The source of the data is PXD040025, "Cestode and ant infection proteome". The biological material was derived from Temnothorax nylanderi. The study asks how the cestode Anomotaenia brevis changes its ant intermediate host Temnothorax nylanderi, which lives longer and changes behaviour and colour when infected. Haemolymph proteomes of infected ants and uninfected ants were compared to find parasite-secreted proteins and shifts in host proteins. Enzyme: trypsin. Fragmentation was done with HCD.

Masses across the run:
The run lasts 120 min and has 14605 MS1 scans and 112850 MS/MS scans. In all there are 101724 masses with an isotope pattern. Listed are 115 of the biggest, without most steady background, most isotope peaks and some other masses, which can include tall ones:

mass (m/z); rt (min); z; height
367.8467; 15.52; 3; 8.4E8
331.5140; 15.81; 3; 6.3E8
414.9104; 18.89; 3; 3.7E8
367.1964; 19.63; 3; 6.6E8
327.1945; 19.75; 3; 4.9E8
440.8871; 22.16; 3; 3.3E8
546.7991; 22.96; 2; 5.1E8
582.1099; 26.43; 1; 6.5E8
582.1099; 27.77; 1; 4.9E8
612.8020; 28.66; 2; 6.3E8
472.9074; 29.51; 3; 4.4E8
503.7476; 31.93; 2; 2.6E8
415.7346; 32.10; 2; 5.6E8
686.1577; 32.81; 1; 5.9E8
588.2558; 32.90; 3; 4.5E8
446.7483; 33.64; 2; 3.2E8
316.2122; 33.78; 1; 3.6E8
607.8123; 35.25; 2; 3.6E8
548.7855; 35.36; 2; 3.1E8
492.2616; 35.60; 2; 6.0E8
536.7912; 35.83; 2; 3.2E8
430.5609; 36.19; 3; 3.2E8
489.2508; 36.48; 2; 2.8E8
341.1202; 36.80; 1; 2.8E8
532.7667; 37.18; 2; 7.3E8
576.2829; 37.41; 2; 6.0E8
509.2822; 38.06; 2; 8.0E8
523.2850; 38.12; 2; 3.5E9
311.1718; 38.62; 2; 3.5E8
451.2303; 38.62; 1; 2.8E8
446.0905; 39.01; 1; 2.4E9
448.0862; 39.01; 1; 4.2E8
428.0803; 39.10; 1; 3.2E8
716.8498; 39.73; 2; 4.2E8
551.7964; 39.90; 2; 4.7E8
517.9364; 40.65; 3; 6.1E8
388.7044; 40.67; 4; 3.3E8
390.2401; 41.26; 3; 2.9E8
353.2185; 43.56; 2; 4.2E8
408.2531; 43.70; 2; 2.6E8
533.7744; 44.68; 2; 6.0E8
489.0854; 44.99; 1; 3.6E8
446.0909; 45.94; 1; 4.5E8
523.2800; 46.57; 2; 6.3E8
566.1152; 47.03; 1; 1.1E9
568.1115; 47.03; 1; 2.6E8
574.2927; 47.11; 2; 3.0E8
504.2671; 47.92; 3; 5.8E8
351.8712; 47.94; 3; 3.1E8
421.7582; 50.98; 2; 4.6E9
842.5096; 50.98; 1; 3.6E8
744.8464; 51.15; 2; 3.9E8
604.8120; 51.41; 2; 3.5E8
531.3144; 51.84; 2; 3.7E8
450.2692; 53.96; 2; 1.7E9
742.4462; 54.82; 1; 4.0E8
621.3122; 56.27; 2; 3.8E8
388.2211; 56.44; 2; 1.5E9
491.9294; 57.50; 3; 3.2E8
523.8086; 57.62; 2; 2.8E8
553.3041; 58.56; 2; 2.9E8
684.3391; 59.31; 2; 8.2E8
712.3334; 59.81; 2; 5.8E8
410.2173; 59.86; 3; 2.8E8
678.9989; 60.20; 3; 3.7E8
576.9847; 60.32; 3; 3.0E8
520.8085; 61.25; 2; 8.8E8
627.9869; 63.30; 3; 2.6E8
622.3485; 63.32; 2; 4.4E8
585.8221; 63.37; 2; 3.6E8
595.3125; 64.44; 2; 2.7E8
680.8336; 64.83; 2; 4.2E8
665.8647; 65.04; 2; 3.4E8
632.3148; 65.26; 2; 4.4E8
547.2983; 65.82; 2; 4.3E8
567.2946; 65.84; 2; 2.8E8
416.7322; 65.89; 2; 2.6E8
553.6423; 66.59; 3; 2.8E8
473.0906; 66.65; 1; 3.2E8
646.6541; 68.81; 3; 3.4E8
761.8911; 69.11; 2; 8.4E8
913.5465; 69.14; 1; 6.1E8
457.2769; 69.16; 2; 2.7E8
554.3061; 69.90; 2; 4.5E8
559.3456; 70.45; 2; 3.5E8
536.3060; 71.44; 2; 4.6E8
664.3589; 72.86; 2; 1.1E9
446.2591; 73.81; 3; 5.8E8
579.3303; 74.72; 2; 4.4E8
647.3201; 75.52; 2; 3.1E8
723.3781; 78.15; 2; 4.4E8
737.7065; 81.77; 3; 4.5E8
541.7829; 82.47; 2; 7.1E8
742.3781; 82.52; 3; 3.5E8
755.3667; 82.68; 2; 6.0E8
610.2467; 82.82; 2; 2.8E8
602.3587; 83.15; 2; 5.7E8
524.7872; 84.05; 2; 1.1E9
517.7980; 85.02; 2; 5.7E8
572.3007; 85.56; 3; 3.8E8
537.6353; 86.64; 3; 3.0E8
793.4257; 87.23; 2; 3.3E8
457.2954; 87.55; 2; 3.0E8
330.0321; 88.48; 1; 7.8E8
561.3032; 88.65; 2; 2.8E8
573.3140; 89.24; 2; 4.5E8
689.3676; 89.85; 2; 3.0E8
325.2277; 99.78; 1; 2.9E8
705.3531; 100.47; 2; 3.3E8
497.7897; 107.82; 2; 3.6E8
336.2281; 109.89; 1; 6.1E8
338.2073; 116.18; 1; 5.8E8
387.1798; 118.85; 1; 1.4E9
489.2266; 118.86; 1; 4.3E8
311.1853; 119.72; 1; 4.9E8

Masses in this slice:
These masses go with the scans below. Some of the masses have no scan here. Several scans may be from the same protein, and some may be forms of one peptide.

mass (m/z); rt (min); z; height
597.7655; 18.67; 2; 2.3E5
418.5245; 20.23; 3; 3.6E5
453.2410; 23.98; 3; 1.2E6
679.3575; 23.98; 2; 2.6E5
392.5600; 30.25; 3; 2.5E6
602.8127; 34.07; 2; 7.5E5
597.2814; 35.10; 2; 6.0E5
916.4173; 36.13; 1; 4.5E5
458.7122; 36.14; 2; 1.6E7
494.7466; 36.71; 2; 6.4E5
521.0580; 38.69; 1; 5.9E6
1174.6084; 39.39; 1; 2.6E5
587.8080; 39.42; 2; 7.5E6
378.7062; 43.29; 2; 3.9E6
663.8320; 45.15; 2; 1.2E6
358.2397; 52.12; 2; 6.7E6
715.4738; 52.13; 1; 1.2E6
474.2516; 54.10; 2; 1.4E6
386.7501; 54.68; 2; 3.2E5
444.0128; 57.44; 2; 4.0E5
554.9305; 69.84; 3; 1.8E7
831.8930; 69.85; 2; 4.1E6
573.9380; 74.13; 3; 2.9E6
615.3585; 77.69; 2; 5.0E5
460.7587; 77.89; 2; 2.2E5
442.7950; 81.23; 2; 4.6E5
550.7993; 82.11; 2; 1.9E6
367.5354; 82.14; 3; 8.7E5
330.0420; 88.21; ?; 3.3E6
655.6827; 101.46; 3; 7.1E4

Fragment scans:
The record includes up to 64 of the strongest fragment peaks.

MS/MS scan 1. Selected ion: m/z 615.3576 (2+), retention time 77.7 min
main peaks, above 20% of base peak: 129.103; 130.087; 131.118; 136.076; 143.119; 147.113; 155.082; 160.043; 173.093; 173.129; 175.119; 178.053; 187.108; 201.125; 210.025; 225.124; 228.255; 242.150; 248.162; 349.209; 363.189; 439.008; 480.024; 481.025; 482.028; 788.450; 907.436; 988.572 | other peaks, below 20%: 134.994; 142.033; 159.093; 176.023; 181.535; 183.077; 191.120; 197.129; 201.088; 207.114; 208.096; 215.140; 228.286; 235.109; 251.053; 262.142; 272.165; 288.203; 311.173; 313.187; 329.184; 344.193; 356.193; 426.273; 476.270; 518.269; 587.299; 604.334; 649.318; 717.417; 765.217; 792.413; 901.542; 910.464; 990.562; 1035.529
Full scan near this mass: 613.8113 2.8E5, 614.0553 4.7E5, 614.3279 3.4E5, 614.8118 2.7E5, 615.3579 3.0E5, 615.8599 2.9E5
Annotated peaks:
ion	m/z
y1 +K	147.113
y2 +D	262.142
y3 +T	363.189
y4 +L	476.270
y5 +Q	604.334
y6 +L	717.417
y7 +A	788.450
y8 +L	901.542
y9 +S	988.572
b2 +LQ	242.150
b3 +S	329.184
y1-H2O	129.103
y1-NH3	130.087
y5-NH3	587.299
b2-NH3	225.124
b3-H2O	311.173
int. ALQ	313.187
int. LALQ	426.273
Best candidate: LQSLALQLTDK - 99%
Source protein: Eukaryotic translation initiation factor 3 subunit C (LOC112457717, A0A6J1Q3D6, Temnothorax curvispinosus)

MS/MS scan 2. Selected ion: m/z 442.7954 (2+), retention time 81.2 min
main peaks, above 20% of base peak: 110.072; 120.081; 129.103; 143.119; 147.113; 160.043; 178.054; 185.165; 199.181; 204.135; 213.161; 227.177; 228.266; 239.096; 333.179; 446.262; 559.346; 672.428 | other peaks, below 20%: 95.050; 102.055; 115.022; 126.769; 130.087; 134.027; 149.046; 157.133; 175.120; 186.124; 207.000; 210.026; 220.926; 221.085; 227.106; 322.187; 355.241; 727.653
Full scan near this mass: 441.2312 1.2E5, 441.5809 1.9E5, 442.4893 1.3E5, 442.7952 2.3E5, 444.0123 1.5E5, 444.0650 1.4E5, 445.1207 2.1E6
Annotated peaks:
ion	m/z
y1 +K	147.113
y2 +G	204.135
y3 +E	333.179
y4 +L	446.262
y5 +L	559.346
y6 +L	672.428
b2 +VI	213.161
y1-H2O	129.103
y1-NH3	130.087
y2-H2O	186.124
a2	185.165
imm(E)	102.055
Best candidate: VILLLEGK - 99%
Source protein: 3'(2'),5'-bisphosphate nucleotidase 1 (DBV15_06451, A0A4S2L061, Temnothorax longispinosus)

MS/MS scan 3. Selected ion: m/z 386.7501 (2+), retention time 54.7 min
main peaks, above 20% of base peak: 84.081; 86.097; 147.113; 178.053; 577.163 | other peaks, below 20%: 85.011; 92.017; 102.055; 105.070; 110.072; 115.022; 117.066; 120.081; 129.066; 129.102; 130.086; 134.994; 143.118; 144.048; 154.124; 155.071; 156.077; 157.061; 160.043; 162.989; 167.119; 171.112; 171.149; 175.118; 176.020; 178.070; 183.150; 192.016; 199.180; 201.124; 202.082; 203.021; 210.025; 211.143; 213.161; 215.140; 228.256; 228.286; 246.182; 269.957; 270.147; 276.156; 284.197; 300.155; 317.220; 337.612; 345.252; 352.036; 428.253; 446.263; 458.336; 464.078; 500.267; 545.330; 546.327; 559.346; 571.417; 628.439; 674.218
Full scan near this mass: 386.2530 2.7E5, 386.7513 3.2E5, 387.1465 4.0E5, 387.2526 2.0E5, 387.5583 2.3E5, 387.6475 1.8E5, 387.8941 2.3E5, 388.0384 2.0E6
Annotated peaks:
ion	m/z
y1 +K	147.113
y2 +V	246.182
y3 +V	345.252
y4 +I	458.336
y5 +L	571.417
y6 +G	628.439
b2 +[+57.0215]-SG	202.082
b4 +LI	428.253
y1-H2O	129.102
y1-NH3	130.086
a1	117.066
int. GLI	284.197
imm(K-NH3)	84.081
imm(L/I)	86.097
Best candidate: [+57.0215]-SGLIVVK - 85%
Source protein: 3'(2'),5'-bisphosphate nucleotidase 1 (DBV15_06451, A0A4S2L061, Temnothorax longispinosus)

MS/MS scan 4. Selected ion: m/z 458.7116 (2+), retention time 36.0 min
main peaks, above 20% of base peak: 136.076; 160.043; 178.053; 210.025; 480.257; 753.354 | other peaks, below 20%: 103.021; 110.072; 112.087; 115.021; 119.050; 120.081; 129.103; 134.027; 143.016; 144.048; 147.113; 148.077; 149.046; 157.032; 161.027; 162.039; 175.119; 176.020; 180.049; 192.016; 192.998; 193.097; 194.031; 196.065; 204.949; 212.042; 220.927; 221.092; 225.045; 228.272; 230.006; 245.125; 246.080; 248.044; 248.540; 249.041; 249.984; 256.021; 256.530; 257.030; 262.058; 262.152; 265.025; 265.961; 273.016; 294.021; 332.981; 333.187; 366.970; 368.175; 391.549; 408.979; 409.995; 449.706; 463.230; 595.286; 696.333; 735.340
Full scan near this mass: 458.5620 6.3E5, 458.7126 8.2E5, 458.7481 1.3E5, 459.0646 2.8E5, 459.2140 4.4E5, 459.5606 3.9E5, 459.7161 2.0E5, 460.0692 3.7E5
Annotated peaks:
ion	m/z
y1 +R	175.119
y2 +S	262.152
y3 +A	333.187
y4 +F	480.257
y5 +D	595.286
y6 +T	696.333
y7 +G	753.354
b2 +YG	221.092
y2-NH3	245.125
y4-NH3	463.230
y7-H2O	735.340
y7-H2O++	368.175
a2	193.097
prec-H2O++	449.706
imm(R-NH3)	112.087
imm(F)	120.081
imm(Y)	136.076
Best candidate: YGTDFASR - 99%
Source protein: 3'(2'),5'-bisphosphate nucleotidase 1 (DBV15_06451, A0A4S2L061, Temnothorax longispinosus)

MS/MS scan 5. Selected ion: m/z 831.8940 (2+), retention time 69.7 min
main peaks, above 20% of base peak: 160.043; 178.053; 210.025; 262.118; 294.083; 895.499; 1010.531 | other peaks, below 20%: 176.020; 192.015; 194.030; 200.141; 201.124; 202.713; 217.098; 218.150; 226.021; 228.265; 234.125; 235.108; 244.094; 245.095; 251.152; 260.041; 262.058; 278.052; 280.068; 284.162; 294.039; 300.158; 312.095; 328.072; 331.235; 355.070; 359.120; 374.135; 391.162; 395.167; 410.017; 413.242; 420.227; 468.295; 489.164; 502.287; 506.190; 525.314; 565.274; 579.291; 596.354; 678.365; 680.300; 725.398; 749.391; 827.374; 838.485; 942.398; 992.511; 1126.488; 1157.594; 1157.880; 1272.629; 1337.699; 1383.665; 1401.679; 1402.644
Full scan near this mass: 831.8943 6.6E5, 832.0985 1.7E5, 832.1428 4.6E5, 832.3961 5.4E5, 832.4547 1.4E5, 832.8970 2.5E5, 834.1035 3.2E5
Annotated peaks:
ion	m/z
y2 +AK	218.150
y3 +I	331.235
y4 +H	468.295
y5 +G	525.314
y6 +A	596.354
y7 +E	725.398
y8 +L	838.485
y9 +G	895.499
y10 +D	1010.531
y11 +F	1157.594
y12 +D	1272.629
y13 +E	1401.679
b2 +FN	262.118
b3 +E	391.162
b4 +D	506.190
y2-H2O	200.141
y2-NH3	201.124
y10-H2O	992.511
y13-H2O	1383.665
b2-NH3	245.095
b3-NH3	374.135
b4-NH3	489.164
a2	234.125
int. GLE	300.158
int. NED	359.120
int. EAGH	395.167
Best candidate: FNEDFDGLEAGHIAK - 99%
Source protein: 3'(2'),5'-bisphosphate nucleotidase 1 (DBV15_06451, A0A4S2L061, Temnothorax longispinosus)

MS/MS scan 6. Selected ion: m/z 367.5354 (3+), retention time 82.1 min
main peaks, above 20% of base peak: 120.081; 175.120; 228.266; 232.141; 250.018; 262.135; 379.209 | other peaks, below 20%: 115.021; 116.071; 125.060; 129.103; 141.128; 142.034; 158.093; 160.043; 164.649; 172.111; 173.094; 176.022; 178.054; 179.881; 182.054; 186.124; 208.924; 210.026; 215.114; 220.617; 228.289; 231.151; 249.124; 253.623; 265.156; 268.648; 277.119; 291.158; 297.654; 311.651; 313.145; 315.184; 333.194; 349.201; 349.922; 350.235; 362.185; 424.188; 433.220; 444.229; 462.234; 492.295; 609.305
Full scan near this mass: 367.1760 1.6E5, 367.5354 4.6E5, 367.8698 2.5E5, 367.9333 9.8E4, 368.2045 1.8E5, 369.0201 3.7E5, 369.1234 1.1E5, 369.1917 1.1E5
Annotated peaks:
ion	m/z
y1 +R	175.120
y2 +G	232.141
y3 +F	379.209
y4 +L	492.295
b2 +GK	186.124
b3 +F	333.194
b4 +E	462.234
b5 +F	609.305
y1-NH3	158.093
y2-NH3	215.114
y3-NH3	362.185
b3-H2O	315.184
b4-H2O	444.229
int. FE-CO	249.124
int. FE	277.119
int. FEF	424.188
imm(F)	120.081
Best candidate: GKFEFLFGR - 99%
Source protein: 3'(2'),5'-bisphosphate nucleotidase 1 (DBV15_06451, A0A4S2L061, Temnothorax longispinosus)

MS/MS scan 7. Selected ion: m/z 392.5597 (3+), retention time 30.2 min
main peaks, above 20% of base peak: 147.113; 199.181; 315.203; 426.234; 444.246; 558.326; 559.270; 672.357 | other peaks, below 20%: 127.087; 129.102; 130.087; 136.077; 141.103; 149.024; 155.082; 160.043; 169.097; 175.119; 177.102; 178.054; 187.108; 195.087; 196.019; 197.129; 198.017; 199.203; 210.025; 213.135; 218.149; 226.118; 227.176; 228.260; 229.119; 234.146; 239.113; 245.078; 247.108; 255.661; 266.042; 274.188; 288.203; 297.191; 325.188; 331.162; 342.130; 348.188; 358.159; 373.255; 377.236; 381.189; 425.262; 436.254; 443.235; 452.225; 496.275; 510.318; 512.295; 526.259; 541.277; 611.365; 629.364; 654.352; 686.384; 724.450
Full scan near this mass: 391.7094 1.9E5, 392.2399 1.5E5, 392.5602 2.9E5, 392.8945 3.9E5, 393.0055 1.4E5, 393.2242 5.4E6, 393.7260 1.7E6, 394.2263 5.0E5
Annotated peaks:
ion	m/z
y1 +R	175.119
y2 +V	274.188
y3 +V	373.255
y4 +H	510.318
y4++	255.661
y5 +T	611.365
y6 +L	724.450
b2 +HG	195.087
b4 +SV	381.189
b5 +A	452.225
Best candidate: HGSVALTHVVR - 90%
Source protein: Farnesol dehydrogenase-like (LOC112462449, A0A6J1QNG2, Temnothorax curvispinosus)
Probable second peptide in the scan: ILDEPAK (2+, m/z 393.22): y1 147.113, y2 218.149, b2 227.176, y3 315.203, y4 444.246, y5 559.270, y6 672.357

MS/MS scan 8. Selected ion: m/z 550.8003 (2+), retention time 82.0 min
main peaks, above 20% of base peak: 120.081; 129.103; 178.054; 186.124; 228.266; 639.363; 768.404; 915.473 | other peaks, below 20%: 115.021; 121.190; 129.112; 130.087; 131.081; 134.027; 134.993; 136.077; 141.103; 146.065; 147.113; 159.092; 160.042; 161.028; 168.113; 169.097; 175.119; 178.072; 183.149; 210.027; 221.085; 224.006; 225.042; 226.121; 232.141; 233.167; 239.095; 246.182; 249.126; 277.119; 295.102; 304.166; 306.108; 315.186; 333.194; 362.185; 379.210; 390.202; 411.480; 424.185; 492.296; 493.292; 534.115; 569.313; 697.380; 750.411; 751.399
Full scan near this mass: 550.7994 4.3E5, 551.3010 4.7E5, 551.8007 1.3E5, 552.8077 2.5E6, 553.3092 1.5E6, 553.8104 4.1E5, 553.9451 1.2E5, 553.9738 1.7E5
The same neutral mass as scan 6, at another charge and at about the same time. Recurring here: that scan's b2, b3, y1, y2, y3 and y4.
Annotated peaks:
ion	m/z
y1 +R	175.119
y2 +G	232.141
y3 +F	379.210
y4 +L	492.296
y5 +F	639.363
y6 +E	768.404
y7 +F	915.473
b2 +GK	186.124
b3 +F	333.194
y3-NH3	362.185
b2-H2O	168.113
b2-NH3	169.097
b3-H2O	315.186
int. FE-CO	249.126
int. FE	277.119
int. EFL	390.202
int. FEF	424.185
imm(F)	120.081
imm(R)	129.112
Best candidate: GKFEFLFGR - 99%
Source protein: 3'(2'),5'-bisphosphate nucleotidase 1 (DBV15_06451, A0A4S2L061, Temnothorax longispinosus)

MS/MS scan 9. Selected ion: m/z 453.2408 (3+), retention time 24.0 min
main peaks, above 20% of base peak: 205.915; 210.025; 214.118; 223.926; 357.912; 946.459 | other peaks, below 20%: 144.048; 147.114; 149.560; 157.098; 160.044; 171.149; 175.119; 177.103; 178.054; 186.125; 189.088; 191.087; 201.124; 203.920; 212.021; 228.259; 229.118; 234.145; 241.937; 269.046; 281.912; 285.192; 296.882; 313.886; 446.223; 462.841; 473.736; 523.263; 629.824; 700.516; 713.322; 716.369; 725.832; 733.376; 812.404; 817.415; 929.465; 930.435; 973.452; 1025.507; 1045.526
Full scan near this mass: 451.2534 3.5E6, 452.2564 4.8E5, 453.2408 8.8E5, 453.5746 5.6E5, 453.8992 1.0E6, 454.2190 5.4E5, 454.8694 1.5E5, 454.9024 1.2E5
Annotated peaks:
ion	m/z
y1 +K	147.114
y2 +S	234.145
y4 +PD	446.223
y6 +NR	716.369
y7 +T	817.415
y8 +E	946.459
y8++	473.736
y9 +V	1045.526
y9++	523.263
y12++ +GGV	629.824
b2 +VG	157.098
b3 +G	214.118
a3	186.125
Best candidate: VGGVVETNRPDSK - 99%
Source protein: 26S proteasome non-ATPase regulatory subunit 6 (LOC112466204, A0A6J1RAH2, Temnothorax curvispinosus)

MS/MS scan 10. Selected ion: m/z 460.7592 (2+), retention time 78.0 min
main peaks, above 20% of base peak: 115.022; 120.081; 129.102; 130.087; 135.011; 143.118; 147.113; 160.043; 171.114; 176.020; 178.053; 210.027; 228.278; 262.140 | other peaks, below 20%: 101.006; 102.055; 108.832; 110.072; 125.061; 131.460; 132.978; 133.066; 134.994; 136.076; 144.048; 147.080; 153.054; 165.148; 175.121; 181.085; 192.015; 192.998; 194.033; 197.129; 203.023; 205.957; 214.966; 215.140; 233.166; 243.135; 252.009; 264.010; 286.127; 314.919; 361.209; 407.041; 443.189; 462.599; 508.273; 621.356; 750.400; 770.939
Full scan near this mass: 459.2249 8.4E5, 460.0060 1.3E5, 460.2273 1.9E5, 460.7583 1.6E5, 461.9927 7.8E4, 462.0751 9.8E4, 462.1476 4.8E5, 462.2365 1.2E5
Annotated peaks:
ion	m/z
y1 +K	147.113
y2 +D	262.140
y3 +V	361.209
y4 +F	508.273
y5 +L	621.356
y6 +E	750.400
b2 +GI	171.114
y1-H2O	129.102
y1-NH3	130.087
a2	143.118
imm(E)	102.055
imm(F)	120.081
Best candidate: GIELFVDK - 99%
Source protein: Leucine carboxyl methyltransferase 1 (LOC112468819, A0A6J1RMM2, Temnothorax curvispinosus)

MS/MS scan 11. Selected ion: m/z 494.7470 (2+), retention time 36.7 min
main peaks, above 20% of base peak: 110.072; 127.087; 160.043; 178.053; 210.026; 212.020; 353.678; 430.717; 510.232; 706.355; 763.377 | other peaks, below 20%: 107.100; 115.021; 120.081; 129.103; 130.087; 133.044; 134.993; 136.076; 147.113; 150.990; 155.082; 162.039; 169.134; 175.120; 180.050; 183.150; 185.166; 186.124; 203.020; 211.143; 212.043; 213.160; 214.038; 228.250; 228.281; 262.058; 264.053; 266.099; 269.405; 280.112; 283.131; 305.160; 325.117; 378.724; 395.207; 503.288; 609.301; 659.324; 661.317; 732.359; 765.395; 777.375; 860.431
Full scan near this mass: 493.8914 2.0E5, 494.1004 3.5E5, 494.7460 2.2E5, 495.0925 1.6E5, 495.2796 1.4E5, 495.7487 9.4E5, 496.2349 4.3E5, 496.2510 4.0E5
Annotated peaks:
ion	m/z
y1 +R	175.120
y3 +YG	395.207
y4 +D	510.232
y5 +V	609.301
y6 +P	706.355
y6++	353.678
y7 +G	763.377
y8 +P	860.431
y8++	430.717
imm(Y)	136.076
Best candidate: GAPGPVDYGR - 99%
Source protein: RNA-binding protein 4-like isoform X1 (LOC112461712, A0A6J1QQJ8, Temnothorax curvispinosus)

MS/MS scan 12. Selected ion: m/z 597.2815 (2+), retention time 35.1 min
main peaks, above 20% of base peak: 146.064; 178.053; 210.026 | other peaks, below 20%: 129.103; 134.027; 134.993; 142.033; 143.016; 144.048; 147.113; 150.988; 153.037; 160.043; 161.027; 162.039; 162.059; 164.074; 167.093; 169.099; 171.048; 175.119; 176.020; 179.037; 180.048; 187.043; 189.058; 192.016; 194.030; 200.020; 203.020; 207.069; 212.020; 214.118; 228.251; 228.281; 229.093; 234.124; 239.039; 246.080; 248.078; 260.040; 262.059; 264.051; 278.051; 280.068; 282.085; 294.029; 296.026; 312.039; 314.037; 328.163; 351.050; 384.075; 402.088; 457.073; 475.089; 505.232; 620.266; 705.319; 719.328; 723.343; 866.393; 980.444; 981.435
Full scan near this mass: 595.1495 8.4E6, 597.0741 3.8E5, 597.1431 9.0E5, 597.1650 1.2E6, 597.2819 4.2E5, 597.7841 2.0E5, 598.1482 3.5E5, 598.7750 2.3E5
Annotated peaks:
ion	m/z
y1 +R	175.119
y4 +SNE	505.232
y5 +D	620.266
y6 +V	719.328
y7 +F	866.393
y8 +N	980.444
b2 +VN	214.118
b3 +N	328.163
Best candidate: VNNFVDSNER - 90%
Source protein: Eukaryotic translation initiation factor 3 subunit C (LOC112457717, A0A6J1Q3D6, Temnothorax curvispinosus)

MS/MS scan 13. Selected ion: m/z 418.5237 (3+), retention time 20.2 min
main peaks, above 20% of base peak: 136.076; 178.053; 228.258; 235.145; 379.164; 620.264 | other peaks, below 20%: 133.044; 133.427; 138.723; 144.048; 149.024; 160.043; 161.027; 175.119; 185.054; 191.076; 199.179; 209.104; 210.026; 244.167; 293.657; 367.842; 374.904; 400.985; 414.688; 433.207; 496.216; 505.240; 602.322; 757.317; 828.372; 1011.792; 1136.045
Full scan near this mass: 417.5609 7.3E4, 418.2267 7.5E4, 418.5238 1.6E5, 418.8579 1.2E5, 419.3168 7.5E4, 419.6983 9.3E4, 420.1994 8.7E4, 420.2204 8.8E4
Annotated peaks:
ion	m/z
y1 +R	175.119
y4 +NTD	505.240
y5 +D	620.264
y6 +H	757.317
y6++	379.164
y7 +A	828.372
y7++	414.688
y8++ +Y	496.216
a2	235.145
int. AH	209.104
imm(Y)	136.076
Best candidate: YVYAHDNTDR - 99%
Source protein: Eukaryotic translation initiation factor 3 subunit C (LOC112457717, A0A6J1Q3D6, Temnothorax curvispinosus)

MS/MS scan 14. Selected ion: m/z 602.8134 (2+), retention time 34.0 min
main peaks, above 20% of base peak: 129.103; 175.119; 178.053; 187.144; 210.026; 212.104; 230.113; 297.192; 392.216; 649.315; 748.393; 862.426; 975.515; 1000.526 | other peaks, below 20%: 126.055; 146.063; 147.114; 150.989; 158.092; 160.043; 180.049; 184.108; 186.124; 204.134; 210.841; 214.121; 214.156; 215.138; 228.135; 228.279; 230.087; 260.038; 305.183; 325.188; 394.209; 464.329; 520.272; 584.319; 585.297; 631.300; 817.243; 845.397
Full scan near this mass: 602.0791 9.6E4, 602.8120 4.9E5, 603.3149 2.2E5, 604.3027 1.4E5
Annotated peaks:
ion	m/z
y1 +K	147.114
y2 +G	204.134
y3 +T	305.183
y4 +S	392.216
y5 +Q	520.272
y6 +E	649.315
y7 +V	748.393
y8 +N	862.426
y9 +I	975.515
b3 +GAT	230.113
y1-H2O	129.103
y2-H2O	186.124
y6-H2O	631.300
y8-NH3	845.397
b3-H2O	212.104
b4-H2O	325.188
int. TI-CO	187.144
int. NV	214.121
int. TI	215.138
int. IN	228.135
Best candidate: GATINVEQSTGK - 99%
Source protein: RNA-binding protein 4-like isoform X1 (LOC112461712, A0A6J1QQJ8, Temnothorax curvispinosus)

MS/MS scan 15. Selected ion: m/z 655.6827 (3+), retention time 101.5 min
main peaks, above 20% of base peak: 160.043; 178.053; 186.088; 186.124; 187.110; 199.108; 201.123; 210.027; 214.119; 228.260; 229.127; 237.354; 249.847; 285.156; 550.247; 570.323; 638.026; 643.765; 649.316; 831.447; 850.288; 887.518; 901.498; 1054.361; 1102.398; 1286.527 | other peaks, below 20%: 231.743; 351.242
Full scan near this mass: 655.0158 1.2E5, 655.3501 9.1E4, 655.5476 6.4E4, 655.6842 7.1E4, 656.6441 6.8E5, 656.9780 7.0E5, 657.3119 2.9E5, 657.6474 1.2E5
Annotated peaks: no assignments
Best candidate: not identified

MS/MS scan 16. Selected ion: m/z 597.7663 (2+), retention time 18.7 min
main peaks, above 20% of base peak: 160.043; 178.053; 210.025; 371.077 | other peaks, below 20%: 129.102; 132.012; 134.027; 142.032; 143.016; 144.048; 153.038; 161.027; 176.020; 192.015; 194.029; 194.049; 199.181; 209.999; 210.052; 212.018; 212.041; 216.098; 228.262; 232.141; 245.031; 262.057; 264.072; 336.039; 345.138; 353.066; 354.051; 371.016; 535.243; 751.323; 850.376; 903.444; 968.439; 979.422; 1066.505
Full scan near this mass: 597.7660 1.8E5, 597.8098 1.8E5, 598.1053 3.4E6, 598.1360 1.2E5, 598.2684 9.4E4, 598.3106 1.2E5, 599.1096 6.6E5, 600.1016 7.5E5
Annotated peaks:
ion	m/z
y2 +GR	232.141
y5 +TSD	535.243
y7 +TD	751.323
y8 +V	850.376
y9 +E	979.422
b2 +TN	216.098
b3 +E	345.138
Best candidate: TNEVTDTSDGR - 75%
Source protein: a variant or close relative of 3'(2'),5'-bisphosphate nucleotidase 1 (DBV15_06451, A0A4S2L061, Temnothorax longispinosus), if the peptide is right

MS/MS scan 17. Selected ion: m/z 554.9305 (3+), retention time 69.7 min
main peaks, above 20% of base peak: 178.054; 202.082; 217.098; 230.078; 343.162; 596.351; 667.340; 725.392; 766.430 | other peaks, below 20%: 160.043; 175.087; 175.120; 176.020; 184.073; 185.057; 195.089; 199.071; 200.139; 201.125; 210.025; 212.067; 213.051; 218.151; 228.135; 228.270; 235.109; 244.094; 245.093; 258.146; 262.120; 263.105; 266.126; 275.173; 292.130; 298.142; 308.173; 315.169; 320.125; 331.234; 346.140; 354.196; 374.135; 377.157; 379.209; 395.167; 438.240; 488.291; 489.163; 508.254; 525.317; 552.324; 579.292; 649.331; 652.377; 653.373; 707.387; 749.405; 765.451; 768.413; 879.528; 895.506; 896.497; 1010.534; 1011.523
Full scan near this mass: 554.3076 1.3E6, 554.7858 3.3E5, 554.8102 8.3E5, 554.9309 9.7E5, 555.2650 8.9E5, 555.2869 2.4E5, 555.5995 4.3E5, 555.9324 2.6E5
Same neutral mass as scan 5, in a different charge state and at about the same time. Shared peaks include scan 5's b2, y2, y3, y5, y6, y7, y9 and y10.
Annotated peaks:
ion	m/z
y2 +AK	218.151
y3 +I	331.234
y5 +GH	525.317
y6 +A	596.351
y7 +E	725.392
y9 +GL	895.506
y10 +D	1010.534
y11++ +F	579.292
b2 +FN	262.120
y2-H2O	200.139
y2-NH3	201.125
y7-H2O	707.387
y7-H2O++	354.196
b2-NH3	245.093
b3-NH3	374.135
b4-NH3	489.163
int. AGH	266.126
int. GHI	308.173
int. FDG	320.125
int. AGHI	379.209
int. EAGH	395.167
Best candidate: FNEDFDGLEAGHIAK - 99%
Source protein: 3'(2'),5'-bisphosphate nucleotidase 1 (DBV15_06451, A0A4S2L061, Temnothorax longispinosus)

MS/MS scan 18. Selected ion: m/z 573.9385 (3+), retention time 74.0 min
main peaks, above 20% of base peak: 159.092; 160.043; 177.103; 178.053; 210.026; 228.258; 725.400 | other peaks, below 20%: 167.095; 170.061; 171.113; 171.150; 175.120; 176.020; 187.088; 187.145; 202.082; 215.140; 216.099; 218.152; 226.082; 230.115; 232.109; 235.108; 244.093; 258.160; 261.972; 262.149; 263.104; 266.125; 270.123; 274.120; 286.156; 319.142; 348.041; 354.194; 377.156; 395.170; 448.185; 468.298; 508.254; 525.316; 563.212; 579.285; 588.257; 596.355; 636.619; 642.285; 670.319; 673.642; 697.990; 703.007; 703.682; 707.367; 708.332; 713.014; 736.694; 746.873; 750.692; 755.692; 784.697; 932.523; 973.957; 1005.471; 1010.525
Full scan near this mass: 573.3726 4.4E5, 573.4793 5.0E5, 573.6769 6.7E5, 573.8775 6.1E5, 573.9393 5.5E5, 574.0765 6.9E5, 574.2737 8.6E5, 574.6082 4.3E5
Relative to scan 5, this peptide measures about 57.02 Da heavier. The peaks in common include that scan's y2, y4, y5, y6, y7 and y10. Moved by the same mass: scan 5's b2 to 319.142, b3 to 448.185, b4 to 563.212.
Annotated peaks:
ion	m/z
y2 +AK	218.152
y4 +HI	468.298
y5 +G	525.316
y6 +A	596.355
y7 +E	725.400
y10 +DGL	1010.525
b2 +[+57.0215]-FN	319.142
b3 +E	448.185
b4 +D	563.212
y7-H2O++	354.194
a1	177.103
int. AGH	266.125
int. EAGH	395.170
Best candidate: [+57.0215]-FNEDFDGLEAGHIAK - 75%
Source protein: 3'(2'),5'-bisphosphate nucleotidase 1 (DBV15_06451, A0A4S2L061, Temnothorax longispinosus), if the peptide is right

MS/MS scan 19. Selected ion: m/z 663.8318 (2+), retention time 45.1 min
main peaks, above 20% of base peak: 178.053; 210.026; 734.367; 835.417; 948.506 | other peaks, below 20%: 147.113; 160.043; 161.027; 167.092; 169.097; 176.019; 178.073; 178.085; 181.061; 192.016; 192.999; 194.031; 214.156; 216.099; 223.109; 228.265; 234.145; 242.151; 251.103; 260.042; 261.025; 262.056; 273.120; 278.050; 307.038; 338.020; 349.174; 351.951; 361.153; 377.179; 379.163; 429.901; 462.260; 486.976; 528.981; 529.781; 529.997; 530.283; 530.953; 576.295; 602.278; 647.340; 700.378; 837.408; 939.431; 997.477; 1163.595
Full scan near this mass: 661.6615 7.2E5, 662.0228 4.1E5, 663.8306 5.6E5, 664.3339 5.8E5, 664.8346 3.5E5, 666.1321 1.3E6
Annotated peaks:
ion	m/z
y1 +K	147.113
y2 +S	234.145
y3 +D	349.174
y4 +L	462.260
y5 +N	576.295
y6 +A	647.340
y7 +S	734.367
y8 +T	835.417
y9 +L	948.506
y11 +SQ	1163.595
b2 +YS	251.103
b3 +Q	379.163
y10-H2O++	529.781
b3-H2O	361.153
a2	223.109
int. SAN	273.120
y10-H2O++ M+1	530.283
Best candidate: YSQLTSANLDSK - 99%
Source protein: Small ribosomal subunit protein uS13 (LOC112464372, A0A6J1R2R3, Temnothorax curvispinosus)

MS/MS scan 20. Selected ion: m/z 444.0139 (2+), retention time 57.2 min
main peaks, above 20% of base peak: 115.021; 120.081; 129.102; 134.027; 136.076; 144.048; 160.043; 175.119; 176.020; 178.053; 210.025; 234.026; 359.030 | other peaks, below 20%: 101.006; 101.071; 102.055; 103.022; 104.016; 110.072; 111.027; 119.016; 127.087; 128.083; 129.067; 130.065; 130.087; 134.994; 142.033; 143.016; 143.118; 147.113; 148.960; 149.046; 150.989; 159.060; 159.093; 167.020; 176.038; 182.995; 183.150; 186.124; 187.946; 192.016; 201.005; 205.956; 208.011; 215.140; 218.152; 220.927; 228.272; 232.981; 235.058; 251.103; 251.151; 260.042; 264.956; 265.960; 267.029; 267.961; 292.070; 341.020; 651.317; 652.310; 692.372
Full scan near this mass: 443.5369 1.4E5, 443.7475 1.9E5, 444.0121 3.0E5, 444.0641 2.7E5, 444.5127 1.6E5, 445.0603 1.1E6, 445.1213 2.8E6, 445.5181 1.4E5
Annotated peaks: no assignments
Best candidate: no peptide assigned

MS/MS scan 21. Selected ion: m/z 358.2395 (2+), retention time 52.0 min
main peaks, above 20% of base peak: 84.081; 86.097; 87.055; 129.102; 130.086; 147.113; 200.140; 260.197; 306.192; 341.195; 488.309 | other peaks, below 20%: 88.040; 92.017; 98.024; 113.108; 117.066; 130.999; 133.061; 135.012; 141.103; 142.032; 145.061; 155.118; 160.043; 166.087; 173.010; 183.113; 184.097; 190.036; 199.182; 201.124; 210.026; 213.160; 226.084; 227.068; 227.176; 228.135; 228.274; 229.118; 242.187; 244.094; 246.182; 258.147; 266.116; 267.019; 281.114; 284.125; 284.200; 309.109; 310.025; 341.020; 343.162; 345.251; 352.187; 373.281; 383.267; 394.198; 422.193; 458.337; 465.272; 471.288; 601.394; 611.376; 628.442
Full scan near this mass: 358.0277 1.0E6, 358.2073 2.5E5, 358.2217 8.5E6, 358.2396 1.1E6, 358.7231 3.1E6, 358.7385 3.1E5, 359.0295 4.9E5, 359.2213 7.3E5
Against scan 3, this peptide measures about 57.02 Da lighter. Shared peaks include scan 3's y1, y2, y3, y4 and y6. Shifted by that mass: scan 3's b2 to 145.061.
Annotated peaks:
ion	m/z
y1 +K	147.113
y2 +V	246.182
y3 +V	345.251
y4 +I	458.337
y6 +GL	628.442
b2 +SG	145.061
b3 +L	258.147
y1-H2O	129.102
y1-NH3	130.086
a2	117.066
int. GLI	284.200
int. GLIV	383.267
imm(K-NH3)	84.081
imm(L/I)	86.097
Best candidate: SGLIVVK - 99%
Source protein: 3'(2'),5'-bisphosphate nucleotidase 1 (DBV15_06451, A0A4S2L061, Temnothorax longispinosus)

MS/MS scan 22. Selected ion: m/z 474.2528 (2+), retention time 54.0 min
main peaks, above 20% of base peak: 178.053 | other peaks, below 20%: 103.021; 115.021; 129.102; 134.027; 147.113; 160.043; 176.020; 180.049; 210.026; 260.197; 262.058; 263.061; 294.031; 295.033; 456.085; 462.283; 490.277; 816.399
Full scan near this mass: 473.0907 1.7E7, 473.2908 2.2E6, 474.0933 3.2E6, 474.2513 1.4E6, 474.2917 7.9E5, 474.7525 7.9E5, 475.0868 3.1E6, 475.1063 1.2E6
Annotated peaks: no assignments
Best candidate: no confident match

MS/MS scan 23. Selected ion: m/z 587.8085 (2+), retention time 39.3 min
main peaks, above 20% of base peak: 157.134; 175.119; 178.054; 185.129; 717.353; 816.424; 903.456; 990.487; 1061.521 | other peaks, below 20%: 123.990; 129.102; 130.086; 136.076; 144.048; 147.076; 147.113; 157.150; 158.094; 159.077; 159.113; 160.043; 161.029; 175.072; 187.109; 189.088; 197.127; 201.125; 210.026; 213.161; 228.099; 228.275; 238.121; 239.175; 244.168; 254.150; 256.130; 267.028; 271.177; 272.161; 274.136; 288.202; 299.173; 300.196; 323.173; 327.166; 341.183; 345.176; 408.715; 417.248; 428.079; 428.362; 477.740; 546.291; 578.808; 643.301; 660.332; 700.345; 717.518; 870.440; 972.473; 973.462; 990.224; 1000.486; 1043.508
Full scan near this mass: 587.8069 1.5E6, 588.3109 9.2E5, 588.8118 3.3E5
Annotated peaks:
ion	m/z
y1 +R	175.119
y2 +L	288.202
y3 +E	417.248
y4 +E	546.291
y5 +N	660.332
y6 +G	717.353
y7 +V	816.424
y7++	408.715
y8 +S	903.456
y9 +S	990.487
y10 +A	1061.521
b2 +IA	185.129
b3 +S	272.161
b10	1000.486
y1-NH3	158.094
y2-NH3	271.177
y5-NH3	643.301
y9-H2O	972.473
y9-NH3	973.462
y10-H2O	1043.508
b3-H2O	254.150
b4-H2O	341.183
a2	157.134
a3	244.168
prec-H2O++	578.808
int. SS-CO	147.076
int. AS	159.077
int. SV-CO	159.113
int. SS	175.072
int. SV	187.109
int. ASSV	345.176
Best candidate: IASSVGNEELR - 99%
Source protein: 3'(2'),5'-bisphosphate nucleotidase 1 (DBV15_06451, A0A4S2L061, Temnothorax longispinosus)

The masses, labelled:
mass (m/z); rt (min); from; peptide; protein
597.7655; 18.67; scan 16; TNEVTDTSDGR (uncertain); a variant or close relative of 3'(2'),5'-bisphosphate nucleotidase 1 (A0A4S2L061), if the peptide is right
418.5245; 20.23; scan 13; YVYAHDNTDR; Eukaryotic translation initiation factor 3 subunit C (A0A6J1Q3D6)
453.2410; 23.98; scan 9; VGGVVETNRPDSK; 26S proteasome non-ATPase regulatory subunit 6 (A0A6J1RAH2)
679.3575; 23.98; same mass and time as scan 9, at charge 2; VGGVVETNRPDSK; 26S proteasome non-ATPase regulatory subunit 6 (A0A6J1RAH2)
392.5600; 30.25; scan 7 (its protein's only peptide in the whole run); HGSVALTHVVR; Farnesol dehydrogenase-like (A0A6J1QNG2) (rests on one peptide)
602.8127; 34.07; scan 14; GATINVEQSTGK; RNA-binding protein 4-like isoform X1 (A0A6J1QQJ8)
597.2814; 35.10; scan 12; VNNFVDSNER; Eukaryotic translation initiation factor 3 subunit C (A0A6J1Q3D6)
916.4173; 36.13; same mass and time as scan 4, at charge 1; YGTDFASR; 3'(2'),5'-bisphosphate nucleotidase 1 (A0A4S2L061)
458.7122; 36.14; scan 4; YGTDFASR; 3'(2'),5'-bisphosphate nucleotidase 1 (A0A4S2L061)
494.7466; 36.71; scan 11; GAPGPVDYGR; RNA-binding protein 4-like isoform X1 (A0A6J1QQJ8)
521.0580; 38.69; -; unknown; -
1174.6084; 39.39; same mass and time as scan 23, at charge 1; IASSVGNEELR; 3'(2'),5'-bisphosphate nucleotidase 1 (A0A4S2L061)
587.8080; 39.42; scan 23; IASSVGNEELR; 3'(2'),5'-bisphosphate nucleotidase 1 (A0A4S2L061)
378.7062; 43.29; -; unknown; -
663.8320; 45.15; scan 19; YSQLTSANLDSK; Small ribosomal subunit protein uS13 (A0A6J1R2R3)
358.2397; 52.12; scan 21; SGLIVVK; 3'(2'),5'-bisphosphate nucleotidase 1 (A0A4S2L061)
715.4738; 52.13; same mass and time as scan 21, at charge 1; SGLIVVK; 3'(2'),5'-bisphosphate nucleotidase 1 (A0A4S2L061)
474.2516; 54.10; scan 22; unknown; -
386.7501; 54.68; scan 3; [+57.0215]-SGLIVVK; 3'(2'),5'-bisphosphate nucleotidase 1 (A0A4S2L061)
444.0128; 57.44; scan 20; unknown; -
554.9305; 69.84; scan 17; FNEDFDGLEAGHIAK; 3'(2'),5'-bisphosphate nucleotidase 1 (A0A4S2L061)
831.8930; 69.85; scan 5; FNEDFDGLEAGHIAK; 3'(2'),5'-bisphosphate nucleotidase 1 (A0A4S2L061)
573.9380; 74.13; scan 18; [+57.0215]-FNEDFDGLEAGHIAK (uncertain); 3'(2'),5'-bisphosphate nucleotidase 1 (A0A4S2L061), if the peptide is right
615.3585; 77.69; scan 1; LQSLALQLTDK; Eukaryotic translation initiation factor 3 subunit C (A0A6J1Q3D6)
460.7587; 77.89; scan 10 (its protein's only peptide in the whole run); GIELFVDK; Leucine carboxyl methyltransferase 1 (A0A6J1RMM2) (rests on one peptide)
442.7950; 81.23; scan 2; VILLLEGK; 3'(2'),5'-bisphosphate nucleotidase 1 (A0A4S2L061)
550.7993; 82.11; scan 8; GKFEFLFGR; 3'(2'),5'-bisphosphate nucleotidase 1 (A0A4S2L061)
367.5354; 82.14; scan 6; GKFEFLFGR; 3'(2'),5'-bisphosphate nucleotidase 1 (A0A4S2L061)
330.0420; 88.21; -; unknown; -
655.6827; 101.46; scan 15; unknown; -

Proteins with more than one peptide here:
- Scans 1, 12 and 13: 3 peptides of Eukaryotic translation initiation factor 3 subunit C (LOC112457717, A0A6J1Q3D6, Temnothorax curvispinosus). These scans cover residues 524-533 and 822-842 of its 894 residues.
- Scans 2, 3, 4, 5, 6, 8, 17, 21 and 23: 6 peptides of 3'(2'),5'-bisphosphate nucleotidase 1 (DBV15_06451, A0A4S2L061, Temnothorax longispinosus). These scans cover residues 225-232, 337-351, 485-492, 531-539, 575-585 and 641-647 of its 700 residues. Scans 16 and 18 may belong here too.
- Scans 11 and 14: 2 peptides of RNA-binding protein 4-like isoform X1 (LOC112461712, A0A6J1QQJ8, Temnothorax curvispinosus). These scans cover residues 88-99 and 256-265 of its 393 residues.